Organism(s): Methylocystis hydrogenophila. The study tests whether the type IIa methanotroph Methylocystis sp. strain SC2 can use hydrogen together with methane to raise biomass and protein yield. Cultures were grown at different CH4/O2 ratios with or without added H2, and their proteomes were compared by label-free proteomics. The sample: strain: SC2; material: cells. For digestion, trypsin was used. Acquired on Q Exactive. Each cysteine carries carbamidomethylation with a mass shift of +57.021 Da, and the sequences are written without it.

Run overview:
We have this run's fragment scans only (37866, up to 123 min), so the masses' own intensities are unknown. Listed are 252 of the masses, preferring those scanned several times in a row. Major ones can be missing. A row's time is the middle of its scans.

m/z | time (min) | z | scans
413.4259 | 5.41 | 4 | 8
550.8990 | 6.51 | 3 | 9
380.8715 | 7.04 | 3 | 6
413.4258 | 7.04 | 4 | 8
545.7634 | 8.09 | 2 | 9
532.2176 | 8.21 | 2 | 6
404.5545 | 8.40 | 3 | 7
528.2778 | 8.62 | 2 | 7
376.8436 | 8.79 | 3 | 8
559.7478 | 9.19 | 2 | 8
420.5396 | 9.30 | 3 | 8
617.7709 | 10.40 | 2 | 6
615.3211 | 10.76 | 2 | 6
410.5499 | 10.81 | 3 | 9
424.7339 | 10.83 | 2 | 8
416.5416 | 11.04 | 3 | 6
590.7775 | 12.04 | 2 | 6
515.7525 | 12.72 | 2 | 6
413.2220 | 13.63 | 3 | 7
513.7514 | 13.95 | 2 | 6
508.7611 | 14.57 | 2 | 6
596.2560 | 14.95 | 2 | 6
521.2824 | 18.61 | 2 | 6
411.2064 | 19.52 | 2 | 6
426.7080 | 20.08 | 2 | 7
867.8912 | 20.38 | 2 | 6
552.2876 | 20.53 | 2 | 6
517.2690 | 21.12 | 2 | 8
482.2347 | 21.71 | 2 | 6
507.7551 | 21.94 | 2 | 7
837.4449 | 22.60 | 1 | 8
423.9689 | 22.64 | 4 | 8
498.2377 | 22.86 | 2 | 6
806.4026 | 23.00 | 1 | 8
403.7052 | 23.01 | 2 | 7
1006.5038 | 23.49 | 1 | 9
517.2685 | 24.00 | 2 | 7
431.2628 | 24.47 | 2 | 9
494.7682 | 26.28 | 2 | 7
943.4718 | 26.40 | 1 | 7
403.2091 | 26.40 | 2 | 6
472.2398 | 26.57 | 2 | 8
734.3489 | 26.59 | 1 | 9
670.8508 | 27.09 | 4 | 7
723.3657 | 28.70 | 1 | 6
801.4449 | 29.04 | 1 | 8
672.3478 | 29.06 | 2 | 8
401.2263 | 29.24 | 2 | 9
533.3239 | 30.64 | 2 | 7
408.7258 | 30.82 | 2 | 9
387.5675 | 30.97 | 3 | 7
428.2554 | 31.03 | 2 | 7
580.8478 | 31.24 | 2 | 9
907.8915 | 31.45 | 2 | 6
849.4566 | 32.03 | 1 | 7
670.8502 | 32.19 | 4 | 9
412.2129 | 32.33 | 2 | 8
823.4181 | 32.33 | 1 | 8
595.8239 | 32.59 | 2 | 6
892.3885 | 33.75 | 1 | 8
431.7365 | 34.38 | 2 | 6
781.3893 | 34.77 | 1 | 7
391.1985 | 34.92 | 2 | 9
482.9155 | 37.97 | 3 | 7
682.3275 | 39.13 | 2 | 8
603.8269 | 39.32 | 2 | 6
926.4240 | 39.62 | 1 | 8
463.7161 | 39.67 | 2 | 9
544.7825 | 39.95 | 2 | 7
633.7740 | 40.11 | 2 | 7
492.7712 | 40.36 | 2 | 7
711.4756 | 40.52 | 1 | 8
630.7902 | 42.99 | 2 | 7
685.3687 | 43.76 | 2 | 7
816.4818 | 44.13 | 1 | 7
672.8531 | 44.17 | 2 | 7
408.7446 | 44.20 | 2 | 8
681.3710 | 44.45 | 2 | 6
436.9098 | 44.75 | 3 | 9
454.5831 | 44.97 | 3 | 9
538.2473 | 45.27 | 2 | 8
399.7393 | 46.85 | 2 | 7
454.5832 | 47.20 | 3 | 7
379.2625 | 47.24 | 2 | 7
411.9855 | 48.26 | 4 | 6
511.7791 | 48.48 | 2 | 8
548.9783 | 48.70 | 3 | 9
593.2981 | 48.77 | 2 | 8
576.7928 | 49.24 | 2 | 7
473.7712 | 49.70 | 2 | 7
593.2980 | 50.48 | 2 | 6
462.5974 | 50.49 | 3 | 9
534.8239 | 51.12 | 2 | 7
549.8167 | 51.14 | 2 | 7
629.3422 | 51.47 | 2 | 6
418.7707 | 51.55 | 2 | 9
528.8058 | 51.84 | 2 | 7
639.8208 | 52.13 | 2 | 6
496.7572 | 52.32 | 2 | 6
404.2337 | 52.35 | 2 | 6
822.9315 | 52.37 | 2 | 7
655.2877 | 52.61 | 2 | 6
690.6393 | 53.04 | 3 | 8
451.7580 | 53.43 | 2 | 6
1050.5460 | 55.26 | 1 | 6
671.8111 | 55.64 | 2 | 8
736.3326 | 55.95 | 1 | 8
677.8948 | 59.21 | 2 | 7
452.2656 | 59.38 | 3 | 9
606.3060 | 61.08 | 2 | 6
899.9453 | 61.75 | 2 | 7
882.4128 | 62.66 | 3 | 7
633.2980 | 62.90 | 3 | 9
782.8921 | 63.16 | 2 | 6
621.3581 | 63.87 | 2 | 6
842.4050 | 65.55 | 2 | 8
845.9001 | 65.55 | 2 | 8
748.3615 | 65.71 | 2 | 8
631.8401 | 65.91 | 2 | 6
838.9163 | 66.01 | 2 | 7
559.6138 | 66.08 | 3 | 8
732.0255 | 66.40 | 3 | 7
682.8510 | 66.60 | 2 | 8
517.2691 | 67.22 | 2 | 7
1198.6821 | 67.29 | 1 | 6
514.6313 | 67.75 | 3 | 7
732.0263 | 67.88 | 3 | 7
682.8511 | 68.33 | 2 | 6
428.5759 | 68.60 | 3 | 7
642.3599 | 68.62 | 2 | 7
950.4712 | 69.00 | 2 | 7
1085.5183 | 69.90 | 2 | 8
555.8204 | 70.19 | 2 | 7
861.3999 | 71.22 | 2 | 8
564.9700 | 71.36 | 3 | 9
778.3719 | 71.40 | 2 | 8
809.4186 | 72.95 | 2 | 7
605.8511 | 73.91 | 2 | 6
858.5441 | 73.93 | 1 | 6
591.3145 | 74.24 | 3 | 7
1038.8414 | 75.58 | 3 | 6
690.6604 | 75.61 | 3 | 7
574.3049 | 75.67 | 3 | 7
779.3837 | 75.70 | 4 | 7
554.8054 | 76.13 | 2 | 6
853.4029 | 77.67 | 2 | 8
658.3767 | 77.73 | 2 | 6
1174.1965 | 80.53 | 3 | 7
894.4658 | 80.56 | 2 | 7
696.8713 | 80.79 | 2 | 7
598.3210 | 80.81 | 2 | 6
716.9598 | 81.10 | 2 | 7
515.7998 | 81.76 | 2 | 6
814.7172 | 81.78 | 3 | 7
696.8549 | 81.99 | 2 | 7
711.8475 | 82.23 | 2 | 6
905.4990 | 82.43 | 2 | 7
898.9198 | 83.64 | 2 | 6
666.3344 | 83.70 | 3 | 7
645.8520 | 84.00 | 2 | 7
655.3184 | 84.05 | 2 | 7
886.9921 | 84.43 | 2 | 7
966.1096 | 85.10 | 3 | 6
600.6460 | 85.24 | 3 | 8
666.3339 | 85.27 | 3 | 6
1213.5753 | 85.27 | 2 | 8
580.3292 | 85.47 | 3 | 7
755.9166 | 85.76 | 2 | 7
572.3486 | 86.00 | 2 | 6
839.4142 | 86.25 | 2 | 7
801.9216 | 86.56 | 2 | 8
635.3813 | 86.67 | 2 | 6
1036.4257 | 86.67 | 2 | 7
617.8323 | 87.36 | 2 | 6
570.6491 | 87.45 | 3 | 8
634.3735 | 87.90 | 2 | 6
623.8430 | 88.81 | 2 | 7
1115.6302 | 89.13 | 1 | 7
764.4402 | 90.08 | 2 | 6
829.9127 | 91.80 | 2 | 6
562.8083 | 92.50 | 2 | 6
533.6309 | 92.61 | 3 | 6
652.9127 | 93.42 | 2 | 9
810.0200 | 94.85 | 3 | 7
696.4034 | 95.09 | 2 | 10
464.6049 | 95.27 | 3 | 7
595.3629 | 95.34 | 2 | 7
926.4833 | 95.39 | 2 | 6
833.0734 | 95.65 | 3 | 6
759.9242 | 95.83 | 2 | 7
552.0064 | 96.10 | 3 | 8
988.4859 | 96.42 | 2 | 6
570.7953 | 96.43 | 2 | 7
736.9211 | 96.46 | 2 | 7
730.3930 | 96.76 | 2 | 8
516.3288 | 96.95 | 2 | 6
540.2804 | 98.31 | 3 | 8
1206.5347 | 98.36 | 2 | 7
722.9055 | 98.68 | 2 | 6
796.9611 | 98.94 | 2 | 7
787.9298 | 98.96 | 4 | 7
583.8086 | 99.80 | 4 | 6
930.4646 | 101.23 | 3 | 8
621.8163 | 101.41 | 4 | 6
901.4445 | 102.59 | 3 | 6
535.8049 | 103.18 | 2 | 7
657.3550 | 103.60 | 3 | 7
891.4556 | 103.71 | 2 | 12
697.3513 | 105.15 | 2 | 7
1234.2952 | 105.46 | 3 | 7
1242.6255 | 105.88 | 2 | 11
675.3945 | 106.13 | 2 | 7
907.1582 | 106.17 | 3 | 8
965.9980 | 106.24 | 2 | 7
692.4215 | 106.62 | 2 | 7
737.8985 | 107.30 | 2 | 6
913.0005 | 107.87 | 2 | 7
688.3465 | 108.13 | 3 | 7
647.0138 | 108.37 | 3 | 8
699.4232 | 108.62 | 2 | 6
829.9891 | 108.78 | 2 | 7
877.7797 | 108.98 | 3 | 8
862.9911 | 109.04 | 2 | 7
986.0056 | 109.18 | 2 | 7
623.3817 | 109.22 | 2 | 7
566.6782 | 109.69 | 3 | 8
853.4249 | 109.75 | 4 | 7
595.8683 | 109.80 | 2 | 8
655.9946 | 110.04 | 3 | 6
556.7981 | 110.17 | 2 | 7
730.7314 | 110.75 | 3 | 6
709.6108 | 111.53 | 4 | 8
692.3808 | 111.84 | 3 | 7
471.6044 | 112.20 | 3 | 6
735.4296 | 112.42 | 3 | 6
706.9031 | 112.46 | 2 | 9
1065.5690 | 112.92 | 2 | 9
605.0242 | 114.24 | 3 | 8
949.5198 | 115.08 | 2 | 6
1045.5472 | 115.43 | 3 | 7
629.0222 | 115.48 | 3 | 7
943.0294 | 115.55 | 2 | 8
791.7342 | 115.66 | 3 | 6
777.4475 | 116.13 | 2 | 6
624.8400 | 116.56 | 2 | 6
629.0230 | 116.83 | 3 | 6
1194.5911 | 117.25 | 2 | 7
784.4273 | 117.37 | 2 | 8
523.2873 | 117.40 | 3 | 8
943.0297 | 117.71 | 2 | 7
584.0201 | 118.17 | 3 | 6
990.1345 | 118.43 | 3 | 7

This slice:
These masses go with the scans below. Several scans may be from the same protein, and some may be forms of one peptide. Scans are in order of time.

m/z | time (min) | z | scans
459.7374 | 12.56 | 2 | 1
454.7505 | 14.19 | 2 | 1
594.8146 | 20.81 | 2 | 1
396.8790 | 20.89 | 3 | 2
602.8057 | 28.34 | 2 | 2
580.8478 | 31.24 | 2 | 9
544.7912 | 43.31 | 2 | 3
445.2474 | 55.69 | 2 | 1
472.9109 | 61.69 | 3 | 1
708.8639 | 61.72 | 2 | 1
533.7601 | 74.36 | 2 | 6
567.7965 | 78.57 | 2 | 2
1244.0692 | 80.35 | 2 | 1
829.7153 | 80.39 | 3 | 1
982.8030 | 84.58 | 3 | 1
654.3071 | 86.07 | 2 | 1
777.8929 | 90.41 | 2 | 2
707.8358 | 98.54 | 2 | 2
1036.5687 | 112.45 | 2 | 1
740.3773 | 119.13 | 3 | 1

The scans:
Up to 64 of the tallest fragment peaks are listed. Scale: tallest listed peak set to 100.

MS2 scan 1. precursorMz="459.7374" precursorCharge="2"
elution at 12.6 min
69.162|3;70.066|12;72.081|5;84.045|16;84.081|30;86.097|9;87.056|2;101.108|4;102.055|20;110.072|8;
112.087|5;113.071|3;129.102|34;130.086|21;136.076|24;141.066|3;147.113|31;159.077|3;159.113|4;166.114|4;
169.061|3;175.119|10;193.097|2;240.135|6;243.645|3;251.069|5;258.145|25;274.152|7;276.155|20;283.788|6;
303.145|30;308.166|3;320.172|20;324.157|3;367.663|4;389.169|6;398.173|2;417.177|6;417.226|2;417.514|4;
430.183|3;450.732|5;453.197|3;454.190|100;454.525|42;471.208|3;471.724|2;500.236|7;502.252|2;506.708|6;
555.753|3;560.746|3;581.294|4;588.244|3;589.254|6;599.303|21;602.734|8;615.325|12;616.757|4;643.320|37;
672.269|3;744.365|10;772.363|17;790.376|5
Peak identities: imm. P (70.066), imm. E-H2O (84.045), imm. K-NH3 (84.081), imm. K (101.108), imm. E (102.055), imm. R-NH3 (112.087), y1-H2O (129.102), y1-NH3 (130.086), imm. Y (136.076), y1 (147.113), y2-H2O (258.145), y2 (276.155), b2-NH3 (303.145), b2 (320.172), internal PPE (324.157), b3 (417.226), precursor-H2O^2 (450.732), internal PPEE (453.197), y4 (502.252), y5-H2O (581.294), y5 (599.303), a5 (615.325), b5 (643.320), a6 (744.365), b6 (772.363)
Ranked matches: {"YRPPEEK": 0.90}
Protein: propionyl-CoA carboxylase (F7D13_03330, A0ABX6EE67, Methylocystis rosea)

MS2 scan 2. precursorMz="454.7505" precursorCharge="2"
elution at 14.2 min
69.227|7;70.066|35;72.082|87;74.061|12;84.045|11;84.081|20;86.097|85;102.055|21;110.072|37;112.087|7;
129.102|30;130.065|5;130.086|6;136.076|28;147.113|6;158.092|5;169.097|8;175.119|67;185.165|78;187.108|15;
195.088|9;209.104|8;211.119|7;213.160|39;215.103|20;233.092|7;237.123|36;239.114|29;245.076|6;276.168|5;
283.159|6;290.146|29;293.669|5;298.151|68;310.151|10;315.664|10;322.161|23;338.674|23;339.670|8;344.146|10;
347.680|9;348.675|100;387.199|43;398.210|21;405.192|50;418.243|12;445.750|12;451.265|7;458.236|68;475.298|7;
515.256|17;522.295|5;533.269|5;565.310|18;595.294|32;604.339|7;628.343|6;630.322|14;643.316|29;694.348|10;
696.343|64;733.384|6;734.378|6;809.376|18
Peak identities: imm. P (70.066), imm. V (72.082), imm. T (74.061), imm. L/I (86.097), imm. H (110.072), imm. R-NH3 (112.087), y1-NH3 (158.092), internal AP (169.097), y1 (175.119), a2 (185.165), internal HA (209.104), internal TH-CO (211.119), b2 (213.160), internal TH (239.114), y2 (290.146), y5^2 (298.151), internal THA (310.151), y6-H2O^2 (339.670), y6^2 (348.675), y3 (387.199), y7^2 (398.210), precursor-H2O^2 (445.750), b4 (451.265), y4 (458.236), y5 (595.294), y6 (696.343), b7 (734.378)
Ranked matches: {"LVTHAPDR": 0.99}
Protein: propionyl-CoA carboxylase (F7D13_03330, A0ABX6EE67, Methylocystis rosea)

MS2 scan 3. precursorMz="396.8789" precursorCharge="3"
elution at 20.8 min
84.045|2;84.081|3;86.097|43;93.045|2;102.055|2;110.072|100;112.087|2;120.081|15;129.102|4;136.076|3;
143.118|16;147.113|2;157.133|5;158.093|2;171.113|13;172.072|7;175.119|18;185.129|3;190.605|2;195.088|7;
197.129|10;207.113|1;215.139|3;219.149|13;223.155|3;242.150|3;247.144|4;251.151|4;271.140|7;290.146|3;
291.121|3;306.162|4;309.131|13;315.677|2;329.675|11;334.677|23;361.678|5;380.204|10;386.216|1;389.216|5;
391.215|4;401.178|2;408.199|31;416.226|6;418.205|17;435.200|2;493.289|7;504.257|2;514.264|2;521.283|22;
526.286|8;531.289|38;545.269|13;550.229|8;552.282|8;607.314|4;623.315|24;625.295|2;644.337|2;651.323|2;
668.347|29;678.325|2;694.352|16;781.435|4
Peak identities: imm. E-H2O (84.045), imm. L/I (86.097), imm. E (102.055), imm. H (110.072), imm. R-NH3 (112.087), y1-NH3 (158.093), internal GN (172.072), y1 (175.119), b2 (195.088), internal IH-CO (223.155), internal IH (251.151), internal GNV (271.140), b3-H2O (291.121), b3 (309.131), b6^2 (329.675), y5^2 (334.677), a4 (380.204), b7^2 (386.216), y6^2 (391.215), y3-NH3 (401.178), b4 (408.199), y3 (418.205), a5 (493.289), b5-NH3 (504.257), y4-NH3 (514.264), b5 (521.283), y9^2 (526.286), y4 (531.289), y5-NH3 (651.323), y5 (668.347), y6 (781.435)
Ranked matches: {"HGNVIHLNER": 0.99}
Protein: propionyl-CoA carboxylase (F7D13_03330, A0ABX6EE67, Methylocystis rosea)

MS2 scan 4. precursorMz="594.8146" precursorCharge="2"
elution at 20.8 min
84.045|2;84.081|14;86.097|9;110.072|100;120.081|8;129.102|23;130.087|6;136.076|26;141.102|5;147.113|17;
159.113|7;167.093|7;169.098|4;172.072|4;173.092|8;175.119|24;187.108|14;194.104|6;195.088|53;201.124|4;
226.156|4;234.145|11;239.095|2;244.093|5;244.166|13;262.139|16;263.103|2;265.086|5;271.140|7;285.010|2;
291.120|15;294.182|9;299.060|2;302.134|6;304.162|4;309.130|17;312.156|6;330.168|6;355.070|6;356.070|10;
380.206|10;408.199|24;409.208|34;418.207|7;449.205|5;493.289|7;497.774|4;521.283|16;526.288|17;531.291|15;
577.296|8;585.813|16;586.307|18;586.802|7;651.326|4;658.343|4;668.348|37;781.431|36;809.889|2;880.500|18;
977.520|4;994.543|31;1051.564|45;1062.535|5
Same neutral mass as scan 3, at another charge and at about the same time. The peaks in common include that scan's b4, b5, y1, y3, y4, y5, y6 and y9^2.
Peak identities: imm. E-H2O (84.045), imm. L/I (86.097), imm. H (110.072), a2 (167.093), internal GN (172.072), y1 (175.119), b2 (195.088), internal NE (244.093), internal GNV (271.140), b3-H2O (291.120), y2 (304.162), b3 (309.130), a4 (380.206), b4 (408.199), y3 (418.207), a5 (493.289), y8^2 (497.774), b5 (521.283), y9^2 (526.288), y4 (531.291), precursor-H2O^2 (585.813), precursor-NH3^2 (586.307), y5-NH3 (651.326), b6 (658.343), y5 (668.348), y6 (781.431), y7 (880.500), y8-NH3 (977.520), y8 (994.543), y9 (1051.564)
Ranked matches: {"HGNVIHLNER": 0.99}
Protein: propionyl-CoA carboxylase (F7D13_03330, A0ABX6EE67, Methylocystis rosea)

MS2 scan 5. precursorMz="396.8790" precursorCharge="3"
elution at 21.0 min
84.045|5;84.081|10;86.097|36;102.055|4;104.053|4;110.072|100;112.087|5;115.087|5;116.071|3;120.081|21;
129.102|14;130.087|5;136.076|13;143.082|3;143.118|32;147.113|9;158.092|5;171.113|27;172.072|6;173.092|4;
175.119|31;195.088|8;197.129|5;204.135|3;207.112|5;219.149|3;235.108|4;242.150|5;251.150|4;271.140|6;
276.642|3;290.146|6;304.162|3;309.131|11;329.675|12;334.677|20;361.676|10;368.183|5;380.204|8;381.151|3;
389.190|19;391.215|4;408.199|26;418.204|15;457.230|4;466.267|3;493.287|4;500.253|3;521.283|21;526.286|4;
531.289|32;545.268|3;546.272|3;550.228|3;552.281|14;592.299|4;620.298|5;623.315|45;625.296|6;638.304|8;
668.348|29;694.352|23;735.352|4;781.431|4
The same precursor as scan 3 and at about the same time. Shared peaks include scan 3's y1, y3, y4, y5, y5^2, y6, y6^2 and y9^2.
Peak identities: imm. E-H2O (84.045), imm. L/I (86.097), imm. E (102.055), imm. H (110.072), imm. R-NH3 (112.087), y1-NH3 (158.092), internal GN (172.072), y1 (175.119), b2 (195.088), internal IH (251.150), internal GNV (271.140), y2 (304.162), b3 (309.131), b6^2 (329.675), y5^2 (334.677), a4 (380.204), y6^2 (391.215), b4 (408.199), y3 (418.204), a5 (493.287), b5 (521.283), y9^2 (526.286), y4 (531.289), y5 (668.348), y6 (781.431)
Ranked matches: {"HGNVIHLNER": 0.99}
Protein: propionyl-CoA carboxylase (F7D13_03330, A0ABX6EE67, Methylocystis rosea)

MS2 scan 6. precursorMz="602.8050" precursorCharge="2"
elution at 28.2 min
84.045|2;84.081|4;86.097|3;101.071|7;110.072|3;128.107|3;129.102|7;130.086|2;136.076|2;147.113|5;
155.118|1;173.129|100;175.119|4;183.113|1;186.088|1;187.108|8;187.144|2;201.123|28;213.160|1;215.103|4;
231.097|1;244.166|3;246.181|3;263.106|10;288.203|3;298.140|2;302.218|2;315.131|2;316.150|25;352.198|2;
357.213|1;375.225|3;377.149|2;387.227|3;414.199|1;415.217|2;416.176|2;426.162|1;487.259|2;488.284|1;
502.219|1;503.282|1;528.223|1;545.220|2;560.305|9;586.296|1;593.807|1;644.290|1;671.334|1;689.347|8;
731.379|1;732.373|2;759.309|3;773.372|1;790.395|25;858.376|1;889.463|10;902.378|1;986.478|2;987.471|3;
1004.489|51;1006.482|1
Peak identities: imm. E-H2O (84.045), imm. K-NH3 (84.081), imm. Q (101.071), y1-H2O (129.102), y1-NH3 (130.086), y1 (147.113), a2 (173.129), b2-H2O (183.113), internal GQ (186.088), internal VD-CO (187.108), b2 (201.123), internal VD (215.103), internal TE (231.097), y2 (246.181), b3-H2O (298.140), internal EGQ (315.131), b3 (316.150), y3-H2O (357.213), y3 (375.225), a4 (387.227), internal GQEV (414.199), b4 (415.217), internal TEGQ (416.176), y4 (503.282), y5 (560.305), precursor-H2O^2 (593.807), y6-H2O (671.334), y6 (689.347), y7-NH3 (773.372), y7 (790.395), y8 (889.463), y9-H2O (986.478), y9-NH3 (987.471), y9 (1004.489)
Ranked matches: {"TVDVTEGQEVK": 0.99}
Protein: propionyl-CoA carboxylase (F7D13_03330, A0ABX6EE67, Methylocystis rosea)

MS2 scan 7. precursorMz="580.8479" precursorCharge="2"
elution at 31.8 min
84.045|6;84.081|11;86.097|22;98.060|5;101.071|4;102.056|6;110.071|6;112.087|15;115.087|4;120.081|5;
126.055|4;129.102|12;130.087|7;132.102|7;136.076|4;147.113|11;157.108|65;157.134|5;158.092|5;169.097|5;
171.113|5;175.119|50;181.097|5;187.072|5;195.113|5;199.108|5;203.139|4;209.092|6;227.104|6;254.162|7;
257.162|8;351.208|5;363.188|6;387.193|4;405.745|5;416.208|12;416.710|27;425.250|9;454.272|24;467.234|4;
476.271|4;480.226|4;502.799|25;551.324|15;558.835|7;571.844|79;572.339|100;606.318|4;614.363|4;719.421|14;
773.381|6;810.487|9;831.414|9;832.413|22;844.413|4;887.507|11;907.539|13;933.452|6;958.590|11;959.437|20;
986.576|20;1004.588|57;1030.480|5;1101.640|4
Peak identities: imm. R-NH3 (112.087), y1-H2O (157.108), y1-NH3 (158.092), internal PA (169.097), internal VA (171.113), y1 (175.119), internal TP-H2O (181.097), internal PP (195.113), internal TP (199.108), b2 (254.162), y2-NH3 (257.162), y8^2 (405.745), y4-NH3 (425.250), y9^2 (454.272), y10^2 (502.799), precursor-H2O^2 (571.844), precursor-NH3^2 (572.339), y6 (614.363), b7 (719.421), y8 (810.487), b9 (887.507), y9 (907.539), a10 (958.590), b10 (986.576), y10 (1004.588)
Ranked matches: {"RPPPVATPAVR": 0.99}
Protein: TonB-dependent receptor (EHO51_13195, A0A3G8MAR3, Methylocystis rosea)

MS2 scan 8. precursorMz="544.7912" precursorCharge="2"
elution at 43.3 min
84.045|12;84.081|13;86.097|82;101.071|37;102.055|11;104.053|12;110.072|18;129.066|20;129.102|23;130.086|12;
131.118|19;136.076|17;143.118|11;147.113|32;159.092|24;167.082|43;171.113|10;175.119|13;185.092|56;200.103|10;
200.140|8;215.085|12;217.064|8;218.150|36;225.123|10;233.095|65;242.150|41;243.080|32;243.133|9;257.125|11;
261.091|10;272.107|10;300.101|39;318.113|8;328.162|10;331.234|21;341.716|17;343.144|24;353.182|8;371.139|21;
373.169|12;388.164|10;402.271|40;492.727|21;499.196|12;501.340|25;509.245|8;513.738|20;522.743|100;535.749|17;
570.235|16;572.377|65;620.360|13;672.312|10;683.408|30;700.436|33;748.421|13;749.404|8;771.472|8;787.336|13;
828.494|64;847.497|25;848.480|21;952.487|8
Peak identities: imm. E-H2O (84.045), imm. K-NH3 (84.081), imm. L/I (86.097), imm. Q (101.071), a1 (102.055), imm. M (104.053), internal GA (129.066), y1-H2O (129.102), y1-NH3 (130.086), internal AV-CO (143.118), y1 (147.113), internal AV (171.113), internal AQ (200.103), y2-H2O (200.140), y2 (218.150), a2 (233.095), internal AVA (242.150), b2-H2O (243.080), internal GAQ (257.125), b2 (261.091), b3-H2O (300.101), b3 (318.113), internal GAQA (328.162), y3 (331.234), b4-H2O (371.139), internal MGAQ (388.164), y4 (402.271), b5-H2O (499.196), y5 (501.340), b6-H2O (570.235), y6 (572.377), y7-NH3 (683.408), y7 (700.436), y8 (771.472), y9 (828.494)
Ranked matches: {"EMGAQAVALAK": 0.99}
Protein: a variant or close relative of propionyl-CoA carboxylase (F7D13_03330, A0ABX6EE67, Methylocystis rosea)

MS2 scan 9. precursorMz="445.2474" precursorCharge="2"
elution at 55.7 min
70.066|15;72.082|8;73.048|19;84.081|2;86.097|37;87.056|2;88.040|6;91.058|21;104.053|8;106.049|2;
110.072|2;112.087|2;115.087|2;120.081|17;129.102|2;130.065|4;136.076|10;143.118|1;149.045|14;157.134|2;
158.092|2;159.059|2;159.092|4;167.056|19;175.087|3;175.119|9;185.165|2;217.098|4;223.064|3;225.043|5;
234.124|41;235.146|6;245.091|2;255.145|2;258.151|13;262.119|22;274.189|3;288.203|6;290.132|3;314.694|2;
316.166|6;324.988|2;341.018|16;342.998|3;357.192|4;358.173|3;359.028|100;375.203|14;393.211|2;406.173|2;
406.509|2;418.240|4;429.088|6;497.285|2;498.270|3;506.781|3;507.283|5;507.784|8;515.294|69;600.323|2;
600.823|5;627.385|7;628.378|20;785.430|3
Peak identities: imm. P (70.066), imm. V (72.082), imm. L/I (86.097), a1 (87.056), imm. R-NH3 (112.087), imm. F (120.081), y1-NH3 (158.092), y1 (175.119), a2 (234.124), b2-NH3 (245.091), y5^2 (258.151), b2 (262.119), y6^2 (314.694), b3-H2O (357.192), b3-NH3 (358.173), b3 (375.203), y4 (418.240), y5-H2O (497.285), y5-NH3 (498.270), y5 (515.294), y6 (628.378)
Ranked matches: {"NFLPSVGR": 0.95}
Protein: propionyl-CoA carboxylase (F7D13_03330, A0ABX6EE67, Methylocystis rosea)

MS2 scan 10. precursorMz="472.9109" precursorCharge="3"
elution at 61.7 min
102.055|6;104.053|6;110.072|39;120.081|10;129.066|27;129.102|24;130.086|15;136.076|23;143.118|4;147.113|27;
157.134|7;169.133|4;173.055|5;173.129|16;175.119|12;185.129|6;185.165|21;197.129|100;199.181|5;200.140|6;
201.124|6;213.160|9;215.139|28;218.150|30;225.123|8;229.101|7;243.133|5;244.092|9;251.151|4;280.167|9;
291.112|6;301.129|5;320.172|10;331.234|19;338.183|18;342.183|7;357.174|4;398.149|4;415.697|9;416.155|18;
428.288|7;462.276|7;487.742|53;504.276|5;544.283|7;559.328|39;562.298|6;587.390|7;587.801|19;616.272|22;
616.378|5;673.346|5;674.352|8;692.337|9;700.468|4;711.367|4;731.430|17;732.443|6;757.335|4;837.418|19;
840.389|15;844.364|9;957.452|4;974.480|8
Peak identities: a1 (102.055), imm. M (104.053), imm. H (110.072), y1-H2O (129.102), y1-NH3 (130.086), imm. Y (136.076), y1 (147.113), internal IA-CO (157.134), internal IA (185.129), y2-H2O (200.140), y2-NH3 (201.124), a2 (215.139), y2 (218.150), b2-H2O (225.123), internal PM (229.101), b2 (243.133), internal IH (251.151), y5^2 (280.167), internal HY (301.129), internal SIH-H2O (320.172), y3 (331.234), internal SIH (338.183), internal PMI (342.183), internal HYD (416.155), y4 (462.276), y8^2 (487.742), y9^2 (544.283), y5 (559.328), b5-H2O (562.298), y10^2 (587.801), y6 (674.352), y7 (837.418), b7-H2O (840.389), y8-NH3 (957.452), y8 (974.480)
Ranked matches: {"EISIHYDPMIAK": 0.99}
Protein: propionyl-CoA carboxylase (F7D13_03330, A0ABX6EE67, Methylocystis rosea)

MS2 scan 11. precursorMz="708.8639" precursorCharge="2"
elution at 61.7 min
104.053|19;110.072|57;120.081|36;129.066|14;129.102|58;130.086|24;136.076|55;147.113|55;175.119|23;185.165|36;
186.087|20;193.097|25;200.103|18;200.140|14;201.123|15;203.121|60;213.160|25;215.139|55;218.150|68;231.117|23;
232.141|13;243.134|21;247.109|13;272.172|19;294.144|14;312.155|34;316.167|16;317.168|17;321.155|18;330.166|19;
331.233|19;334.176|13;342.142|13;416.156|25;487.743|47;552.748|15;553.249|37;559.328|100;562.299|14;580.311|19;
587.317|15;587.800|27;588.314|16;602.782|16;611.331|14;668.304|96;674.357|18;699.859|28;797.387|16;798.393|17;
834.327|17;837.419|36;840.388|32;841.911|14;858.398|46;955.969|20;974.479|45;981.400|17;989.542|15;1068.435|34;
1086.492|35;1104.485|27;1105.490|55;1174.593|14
Same neutral mass as scan 10, at another charge and at about the same time. Shared peaks include that scan's y2, y3, y5, y6, y7, y8, y8^2 and y10^2.
Peak identities: imm. M (104.053), imm. H (110.072), y1-H2O (129.102), y1-NH3 (130.086), imm. Y (136.076), y1 (147.113), y2-H2O (200.140), y2-NH3 (201.123), a2 (215.139), y2 (218.150), b2 (243.134), b3-H2O (312.155), internal MIA (316.167), b3 (330.166), y3 (331.233), internal HYD (416.156), y8^2 (487.743), y5 (559.328), b5-H2O (562.299), b5 (580.311), y10^2 (587.800), y6 (674.357), precursor-H2O^2 (699.859), y7 (837.419), b7-H2O (840.388), b7 (858.398), y8 (974.479), b9 (1086.492), y10 (1174.593)
Ranked matches: {"EISIHYDPMIAK": 0.99}
Protein: propionyl-CoA carboxylase (F7D13_03330, A0ABX6EE67, Methylocystis rosea)

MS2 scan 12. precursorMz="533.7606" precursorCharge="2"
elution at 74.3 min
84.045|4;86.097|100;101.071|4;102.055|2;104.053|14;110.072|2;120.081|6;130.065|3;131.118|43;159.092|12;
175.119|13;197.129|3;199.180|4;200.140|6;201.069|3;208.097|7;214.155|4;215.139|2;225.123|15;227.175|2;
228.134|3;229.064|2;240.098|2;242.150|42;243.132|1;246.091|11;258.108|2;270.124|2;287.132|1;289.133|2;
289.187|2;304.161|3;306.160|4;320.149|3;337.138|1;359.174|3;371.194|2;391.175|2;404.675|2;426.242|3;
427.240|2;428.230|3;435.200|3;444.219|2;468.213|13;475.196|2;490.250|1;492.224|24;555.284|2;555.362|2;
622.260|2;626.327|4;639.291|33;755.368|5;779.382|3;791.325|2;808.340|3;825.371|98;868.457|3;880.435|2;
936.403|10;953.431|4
Peak identities: none made
Ranked matches: unassigned
A peptide near this m/z would explain some peaks: MNIIEQLEAEHAAK (3+, m/z 532.94): b2 (246.091), y3 (289.187), b3 (359.174), y6 (626.327), y7 (755.368), y8 (868.457)

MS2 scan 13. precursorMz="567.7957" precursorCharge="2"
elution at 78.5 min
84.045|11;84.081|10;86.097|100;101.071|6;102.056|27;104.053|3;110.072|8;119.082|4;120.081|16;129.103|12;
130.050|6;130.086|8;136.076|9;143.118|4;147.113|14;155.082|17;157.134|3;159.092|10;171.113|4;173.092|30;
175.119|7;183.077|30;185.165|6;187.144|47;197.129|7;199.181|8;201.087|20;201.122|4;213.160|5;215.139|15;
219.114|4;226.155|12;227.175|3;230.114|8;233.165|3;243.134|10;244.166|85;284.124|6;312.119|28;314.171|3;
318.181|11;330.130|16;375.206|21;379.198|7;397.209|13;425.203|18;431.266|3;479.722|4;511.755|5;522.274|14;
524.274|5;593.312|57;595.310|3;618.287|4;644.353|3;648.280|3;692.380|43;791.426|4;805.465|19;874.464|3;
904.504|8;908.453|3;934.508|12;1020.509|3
Peak identities: imm. E-H2O (84.045), imm. K-NH3 (84.081), imm. L/I (86.097), a1 (102.056), imm. M (104.053), imm. F (120.081), y1-H2O (129.103), y1-NH3 (130.086), internal VA-CO (143.118), y1 (147.113), internal VA (171.113), a2 (173.092), b2-H2O (183.077), internal LV-CO (185.165), b2 (201.087), internal LV (213.160), internal EL-CO (215.139), internal AF (219.114), y2-H2O (226.155), internal EL (243.134), y2 (244.166), b3-H2O (312.119), internal AEL (314.171), internal VAF (318.181), b3 (330.130), y3 (375.206), b4-H2O (425.203), internal LVAF (431.266), y4 (522.274), b5-H2O (524.274), y5 (593.312), b6-H2O (595.310), y6 (692.380), y7 (805.465), y8 (934.508)
Ranked matches: {"EAELVAFMPK": 0.99}
Protein: propionyl-CoA carboxylase (F7D13_03330, A0ABX6EE67, Methylocystis rosea)

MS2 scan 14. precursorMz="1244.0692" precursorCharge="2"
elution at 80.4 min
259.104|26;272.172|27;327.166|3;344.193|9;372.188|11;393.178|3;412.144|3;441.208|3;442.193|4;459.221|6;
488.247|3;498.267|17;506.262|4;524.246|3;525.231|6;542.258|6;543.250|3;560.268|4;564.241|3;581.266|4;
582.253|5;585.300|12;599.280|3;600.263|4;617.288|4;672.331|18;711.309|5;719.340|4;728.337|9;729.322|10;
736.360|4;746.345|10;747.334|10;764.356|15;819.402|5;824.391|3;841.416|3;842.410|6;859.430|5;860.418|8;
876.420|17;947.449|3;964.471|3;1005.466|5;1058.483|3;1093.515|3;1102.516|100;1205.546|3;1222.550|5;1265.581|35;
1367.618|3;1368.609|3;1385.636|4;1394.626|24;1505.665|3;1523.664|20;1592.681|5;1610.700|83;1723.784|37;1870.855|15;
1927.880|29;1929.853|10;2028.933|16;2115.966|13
Peak identities: b3 (259.104), y2 (272.172), a4 (344.193), b4 (372.188), internal STGF (393.178), b5-H2O (441.208), b5-NH3 (442.193), b5 (459.221), y4 (498.267), b6-H2O (542.258), b6 (560.268), y5 (585.300), b7-H2O (599.280), b7-NH3 (600.263), b7 (617.288), y6 (672.331), a8 (736.360), b8-H2O (746.345), b8-NH3 (747.334), b8 (764.356), y7 (819.402), b9-H2O (859.430), b9-NH3 (860.418), y8 (876.420), b10-NH3 (947.449), b10 (964.471), y9 (1005.466), y19^2 (1058.483), b11 (1093.515), y10 (1102.516), b12 (1222.550), y11 (1265.581), b13-H2O (1367.618), b13-NH3 (1368.609), b13 (1385.636), y12 (1394.626), y13-H2O (1505.665), y13 (1523.664), y14-H2O (1592.681), y14 (1610.700), y15 (1723.784), y16 (1870.855), y17 (1927.880), y18 (2028.933), y19 (2115.966)
Ranked matches: {"SGNLSTGFISEEYPEGFSSPEPR": 0.99}
Protein: propionyl-CoA carboxylase (F7D13_03330, A0ABX6EE67, Methylocystis rosea)

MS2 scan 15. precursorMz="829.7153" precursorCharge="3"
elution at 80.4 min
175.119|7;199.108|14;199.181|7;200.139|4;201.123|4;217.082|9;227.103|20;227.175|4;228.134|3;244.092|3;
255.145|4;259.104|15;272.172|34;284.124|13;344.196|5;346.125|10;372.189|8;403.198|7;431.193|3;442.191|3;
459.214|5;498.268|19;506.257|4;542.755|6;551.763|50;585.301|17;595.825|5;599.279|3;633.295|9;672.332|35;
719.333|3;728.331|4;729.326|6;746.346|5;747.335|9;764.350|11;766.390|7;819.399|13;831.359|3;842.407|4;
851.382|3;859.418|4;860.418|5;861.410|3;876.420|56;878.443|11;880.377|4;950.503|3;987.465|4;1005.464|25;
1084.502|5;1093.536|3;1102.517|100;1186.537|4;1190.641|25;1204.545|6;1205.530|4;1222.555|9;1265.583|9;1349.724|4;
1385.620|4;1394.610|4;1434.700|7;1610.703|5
Same neutral mass as scan 14, at another charge and at about the same time. Shared peaks include that scan's y6, y7, y8, y9, y10, y11, y12 and y14.
Peak identities: y1 (175.119), internal PE-CO (199.108), internal NL-CO (200.139), internal LS (201.123), internal SE (217.082), internal PE (227.103), internal NL (228.134), y2-NH3 (255.145), b3 (259.104), y2 (272.172), internal PEG (284.124), a4 (344.196), internal SEE (346.125), b4 (372.189), internal PEGF (431.193), b5-NH3 (442.191), b5 (459.214), y4 (498.268), y10-H2O^2 (542.755), y10^2 (551.763), y5 (585.301), b7-H2O (599.279), y11^2 (633.295), y6 (672.332), b8-H2O (746.346), b8-NH3 (747.335), b8 (764.350), y7 (819.399), b9-NH3 (860.418), y8 (876.420), y9-H2O (987.465), y9 (1005.464), y10-H2O (1084.502), y10 (1102.517), b12-H2O (1204.545), b12-NH3 (1205.530), b12 (1222.555), y11 (1265.583), b13 (1385.620), y12 (1394.610), y14 (1610.703)
Ranked matches: {"SGNLSTGFISEEYPEGFSSPEPR": 0.99}
Protein: propionyl-CoA carboxylase (F7D13_03330, A0ABX6EE67, Methylocystis rosea)

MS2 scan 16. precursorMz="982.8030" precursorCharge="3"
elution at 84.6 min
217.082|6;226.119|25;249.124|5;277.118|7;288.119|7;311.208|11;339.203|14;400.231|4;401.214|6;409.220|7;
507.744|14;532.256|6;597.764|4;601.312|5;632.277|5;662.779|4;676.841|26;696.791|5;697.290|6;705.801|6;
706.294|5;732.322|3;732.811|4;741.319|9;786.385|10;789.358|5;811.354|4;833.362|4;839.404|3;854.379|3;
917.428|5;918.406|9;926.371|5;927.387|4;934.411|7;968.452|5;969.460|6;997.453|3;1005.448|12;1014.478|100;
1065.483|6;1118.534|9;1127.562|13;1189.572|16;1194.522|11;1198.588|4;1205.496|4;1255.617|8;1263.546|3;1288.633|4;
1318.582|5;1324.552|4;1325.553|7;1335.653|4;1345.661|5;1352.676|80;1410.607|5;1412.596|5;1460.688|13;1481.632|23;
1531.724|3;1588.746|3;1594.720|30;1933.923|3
Peak identities: internal ES (217.082), internal PQ (226.119), internal SEA (288.119), internal ALPG (339.203), y3 (400.231), y9^2 (507.744), b10^2 (597.764), y5 (601.312), b11-H2O^2 (632.277), y13^2 (676.841), b12-H2O^2 (696.791), b12-NH3^2 (697.290), b12^2 (705.801), b13-H2O^2 (732.322), b13-NH3^2 (732.811), b13^2 (741.319), y7 (786.385), y8 (917.428), b8 (918.406), y9-NH3 (997.453), y9 (1014.478), b9 (1065.483), y10 (1127.562), b10 (1194.522), y11 (1198.588), y12 (1255.617), b11-H2O (1263.546), y13-NH3 (1335.653), y13 (1352.676), b12 (1410.607), b13 (1481.632), b14 (1594.720)
Ranked matches: {"YLHGFGNEFESEALPGALPMGQNSPQR": 0.99}
Protein: Homogentisate 1,2-dioxygenase (EHO51_11135, A0A3G8M687, Methylocystis rosea)
Further peaks fit a co-eluting peptide: FETGADGVALATWDMPER (2+, m/z 983.45): b2 (277.118), y3 (401.214), y4 (532.256), y6 (833.362), y7 (934.411), y8 (1005.448), y9 (1118.534), y10 (1189.572), y11 (1288.633), y12 (1345.661), y13 (1460.688), y14 (1531.724), y15 (1588.746)

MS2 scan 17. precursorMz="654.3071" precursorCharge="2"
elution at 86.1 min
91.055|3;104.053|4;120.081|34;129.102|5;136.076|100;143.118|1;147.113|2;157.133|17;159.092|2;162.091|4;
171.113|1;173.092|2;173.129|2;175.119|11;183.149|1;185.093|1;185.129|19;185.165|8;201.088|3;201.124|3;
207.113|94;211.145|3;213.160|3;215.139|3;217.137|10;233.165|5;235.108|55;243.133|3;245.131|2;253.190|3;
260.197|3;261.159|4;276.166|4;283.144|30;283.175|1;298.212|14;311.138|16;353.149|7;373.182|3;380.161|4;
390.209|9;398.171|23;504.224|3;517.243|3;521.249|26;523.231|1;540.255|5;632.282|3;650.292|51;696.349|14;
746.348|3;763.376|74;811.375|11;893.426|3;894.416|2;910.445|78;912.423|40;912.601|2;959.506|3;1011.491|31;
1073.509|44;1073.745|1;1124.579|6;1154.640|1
Peak identities: imm. M (104.053), imm. F (120.081), imm. Y (136.076), y1 (175.119), a2 (207.113), internal LE-CO (215.139), internal FL-CO (233.165), b2 (235.108), internal LE (243.133), internal FL (261.159), y2 (276.166), internal FY-CO (283.144), internal FY (311.138), y3-NH3 (373.182), b3-H2O (380.161), y3 (390.209), b3 (398.171), y4-NH3 (504.224), y4 (521.249), y5-H2O (632.282), y5 (650.292), y6-NH3 (746.348), y6 (763.376), y7-NH3 (893.426), y7 (910.445), y8 (1073.509)
Ranked matches: {"SFYFLEMNTR": 0.99}
Protein: propionyl-CoA carboxylase (F7D13_03330, A0ABX6EE67, Methylocystis rosea)
Further peaks fit a co-eluting peptide: AIIVTDGVFSMR (2+, m/z 654.85): b2 (185.129), b3 (298.212), y6 (696.349), y7 (811.375), y8 (912.423), y9 (1011.491), y10 (1124.579)

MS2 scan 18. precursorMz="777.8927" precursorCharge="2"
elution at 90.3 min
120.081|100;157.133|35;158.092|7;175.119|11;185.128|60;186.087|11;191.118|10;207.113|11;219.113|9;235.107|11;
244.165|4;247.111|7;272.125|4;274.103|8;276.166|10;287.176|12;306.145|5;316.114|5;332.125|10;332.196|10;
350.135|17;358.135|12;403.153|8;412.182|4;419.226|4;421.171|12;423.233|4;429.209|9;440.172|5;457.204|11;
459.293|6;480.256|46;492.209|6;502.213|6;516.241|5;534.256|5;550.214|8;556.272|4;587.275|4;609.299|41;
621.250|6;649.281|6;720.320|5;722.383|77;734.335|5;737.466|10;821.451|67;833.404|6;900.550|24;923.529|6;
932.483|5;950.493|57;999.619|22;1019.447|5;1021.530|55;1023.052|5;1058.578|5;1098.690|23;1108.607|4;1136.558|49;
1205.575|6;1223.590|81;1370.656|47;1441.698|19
Peak identities: imm. F (120.081), y1-NH3 (158.092), y1 (175.119), internal AF-CO (191.118), internal AF (219.113), y2 (276.166), internal GFT (306.145), internal DAE (316.114), b4 (419.226), y3 (423.233), y4 (480.256), b5-H2O (516.241), b5 (534.256), y5 (609.299), y6 (722.383), b7 (734.335), y7 (821.451), b8 (833.404), y8-H2O (932.483), y8 (950.493), y9 (1021.530), y10 (1136.558)
Ranked matches: {"VAFTDAEVIEGFTR": 0.99}
Protein: propionyl-CoA carboxylase (F7D13_03330, A0ABX6EE67, Methylocystis rosea)

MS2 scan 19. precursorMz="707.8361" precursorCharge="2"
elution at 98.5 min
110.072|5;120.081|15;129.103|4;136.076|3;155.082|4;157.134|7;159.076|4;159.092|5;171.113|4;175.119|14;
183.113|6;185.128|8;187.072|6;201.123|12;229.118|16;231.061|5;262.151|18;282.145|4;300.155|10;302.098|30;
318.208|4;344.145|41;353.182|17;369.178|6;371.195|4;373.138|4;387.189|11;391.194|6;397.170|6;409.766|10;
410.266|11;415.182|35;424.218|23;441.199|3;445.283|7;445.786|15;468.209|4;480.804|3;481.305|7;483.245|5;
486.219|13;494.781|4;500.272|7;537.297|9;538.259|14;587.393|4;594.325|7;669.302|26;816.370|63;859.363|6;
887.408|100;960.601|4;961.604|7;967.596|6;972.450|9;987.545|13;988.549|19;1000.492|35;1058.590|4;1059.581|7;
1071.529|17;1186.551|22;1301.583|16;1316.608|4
Peak identities: imm. F (120.081), internal AL-CO (157.134), internal DA-CO (159.076), y1 (175.119), internal AL (185.128), internal DA (187.072), a2 (201.123), b2 (229.118), internal DD (231.061), y2 (262.151), internal DAL (300.155), internal DDA (302.098), b3 (344.145), internal DALA (371.195), a4 (387.189), y3 (391.194), b4-H2O (397.170), b4 (415.182), y4 (538.259), y5 (669.302), y6 (816.370), y7 (887.408), y8 (1000.492), y9 (1071.529), y10 (1186.551), y11 (1301.583)
Ranked matches: {"IDDALAFMFESR": 0.99}
Protein: Homogentisate 1,2-dioxygenase (EHO51_11135, A0A3G8M687, Methylocystis rosea)

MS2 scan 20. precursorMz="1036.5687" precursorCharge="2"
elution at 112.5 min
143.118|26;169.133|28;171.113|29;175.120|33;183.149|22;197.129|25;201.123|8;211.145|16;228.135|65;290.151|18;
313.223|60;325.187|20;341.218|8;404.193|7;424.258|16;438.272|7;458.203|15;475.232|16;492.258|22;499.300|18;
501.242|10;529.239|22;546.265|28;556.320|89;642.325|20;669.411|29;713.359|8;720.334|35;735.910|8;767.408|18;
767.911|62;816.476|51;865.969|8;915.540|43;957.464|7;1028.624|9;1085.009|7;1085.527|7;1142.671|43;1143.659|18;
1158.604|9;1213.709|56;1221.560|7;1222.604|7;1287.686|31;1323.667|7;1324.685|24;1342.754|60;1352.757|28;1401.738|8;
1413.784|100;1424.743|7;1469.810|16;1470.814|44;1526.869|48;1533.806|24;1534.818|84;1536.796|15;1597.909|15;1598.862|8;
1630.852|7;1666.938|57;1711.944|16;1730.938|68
Peak identities: internal IG-CO (143.118), internal IG (171.113), y1 (175.120), internal NI (228.135), b3 (290.151), internal PNI (325.187), internal AFAN (404.193), b5-NH3 (458.203), b5 (475.232), y4 (499.300), b6-NH3 (529.239), b6 (546.265), y5 (556.320), b7-NH3 (642.325), y6 (669.411), b8-NH3 (713.359), y7 (816.476), y8 (915.540), y9 (1028.624), y10 (1142.671), y11 (1213.709), y12 (1342.754), y13 (1413.784), y14 (1526.869), y15 (1597.909), y16 (1711.944)
Ranked matches: {"AAFANALAEANIVFIGPNIR": 0.99}
Protein: propionyl-CoA carboxylase (F7D13_03330, A0ABX6EE67, Methylocystis rosea)

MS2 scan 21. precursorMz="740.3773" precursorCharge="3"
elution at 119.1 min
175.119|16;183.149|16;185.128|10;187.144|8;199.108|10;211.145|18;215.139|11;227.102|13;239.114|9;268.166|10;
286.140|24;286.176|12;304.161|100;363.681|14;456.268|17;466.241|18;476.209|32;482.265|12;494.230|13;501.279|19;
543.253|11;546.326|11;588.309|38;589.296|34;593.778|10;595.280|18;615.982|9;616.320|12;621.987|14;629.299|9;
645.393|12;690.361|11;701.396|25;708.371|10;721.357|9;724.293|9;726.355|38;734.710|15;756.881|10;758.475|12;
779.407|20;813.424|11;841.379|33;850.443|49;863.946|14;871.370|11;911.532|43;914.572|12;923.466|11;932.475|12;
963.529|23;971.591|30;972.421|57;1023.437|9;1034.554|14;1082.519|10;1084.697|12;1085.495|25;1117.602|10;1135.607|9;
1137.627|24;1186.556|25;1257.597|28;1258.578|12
Peak identities: y1 (175.119), internal TLA-H2O (268.166), b3 (286.140), internal TLA (286.176), y2 (304.161), a5 (466.241), b10^2 (482.265), b5 (494.230), y5 (588.309), b6 (595.280), b14^2 (690.361), b7 (708.371), precursor-NH3^3 (734.710), b8 (779.407), b9 (850.443), b17-H2O^2 (863.946), y17-NH3^2 (923.466), b10 (963.529), b11 (1034.554), b12-H2O (1117.602), b12 (1135.607)
Ranked matches: {"GDLAHTLAAIATLMDHIGNER": 0.99}
Protein: propionyl-CoA carboxylase (F7D13_03330, A0ABX6EE67, Methylocystis rosea)

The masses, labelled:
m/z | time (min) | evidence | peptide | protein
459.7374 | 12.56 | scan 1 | YRPPEEK | propionyl-CoA carboxylase (A0ABX6EE67)
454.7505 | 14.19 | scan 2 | LVTHAPDR | propionyl-CoA carboxylase (A0ABX6EE67)
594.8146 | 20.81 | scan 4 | HGNVIHLNER | propionyl-CoA carboxylase (A0ABX6EE67)
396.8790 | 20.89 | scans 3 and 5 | HGNVIHLNER | propionyl-CoA carboxylase (A0ABX6EE67)
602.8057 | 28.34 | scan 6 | TVDVTEGQEVK | propionyl-CoA carboxylase (A0ABX6EE67)
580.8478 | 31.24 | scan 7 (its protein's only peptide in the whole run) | RPPPVATPAVR | TonB-dependent receptor (A0A3G8MAR3) (rests on one peptide)
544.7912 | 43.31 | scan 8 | EMGAQAVALAK | a variant or close relative of propionyl-CoA carboxylase (A0ABX6EE67)
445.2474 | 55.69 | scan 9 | NFLPSVGR | propionyl-CoA carboxylase (A0ABX6EE67)
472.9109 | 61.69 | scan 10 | EISIHYDPMIAK | propionyl-CoA carboxylase (A0ABX6EE67)
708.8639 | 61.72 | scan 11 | EISIHYDPMIAK | propionyl-CoA carboxylase (A0ABX6EE67)
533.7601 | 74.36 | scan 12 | not assigned | -
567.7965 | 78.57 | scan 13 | EAELVAFMPK | propionyl-CoA carboxylase (A0ABX6EE67)
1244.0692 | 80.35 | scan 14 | SGNLSTGFISEEYPEGFSSPEPR | propionyl-CoA carboxylase (A0ABX6EE67)
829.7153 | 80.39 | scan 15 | SGNLSTGFISEEYPEGFSSPEPR | propionyl-CoA carboxylase (A0ABX6EE67)
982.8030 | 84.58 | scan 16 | YLHGFGNEFESEALPGALPMGQNSPQR | Homogentisate 1,2-dioxygenase (A0A3G8M687)
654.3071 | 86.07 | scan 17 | SFYFLEMNTR | propionyl-CoA carboxylase (A0ABX6EE67)
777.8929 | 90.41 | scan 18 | VAFTDAEVIEGFTR | propionyl-CoA carboxylase (A0ABX6EE67)
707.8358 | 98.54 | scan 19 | IDDALAFMFESR | Homogentisate 1,2-dioxygenase (A0A3G8M687)
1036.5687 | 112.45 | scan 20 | AAFANALAEANIVFIGPNIR | propionyl-CoA carboxylase (A0ABX6EE67)
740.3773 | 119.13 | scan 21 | GDLAHTLAAIATLMDHIGNER | propionyl-CoA carboxylase (A0ABX6EE67)

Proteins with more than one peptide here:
- Scans 1, 2, 3, 4, 5, 6, 8, 9, 10, 11, 13, 14, 15, 17, 18, 20 and 21: 13 peptides of propionyl-CoA carboxylase (F7D13_03330, A0ABX6EE67, Methylocystis rosea) or of its close relatives.
- Scans 16 and 19: 2 peptides of Homogentisate 1,2-dioxygenase (EHO51_11135, A0A3G8M687, Methylocystis rosea). These scans cover residues 6-32 and 387-398 of its 433 residues.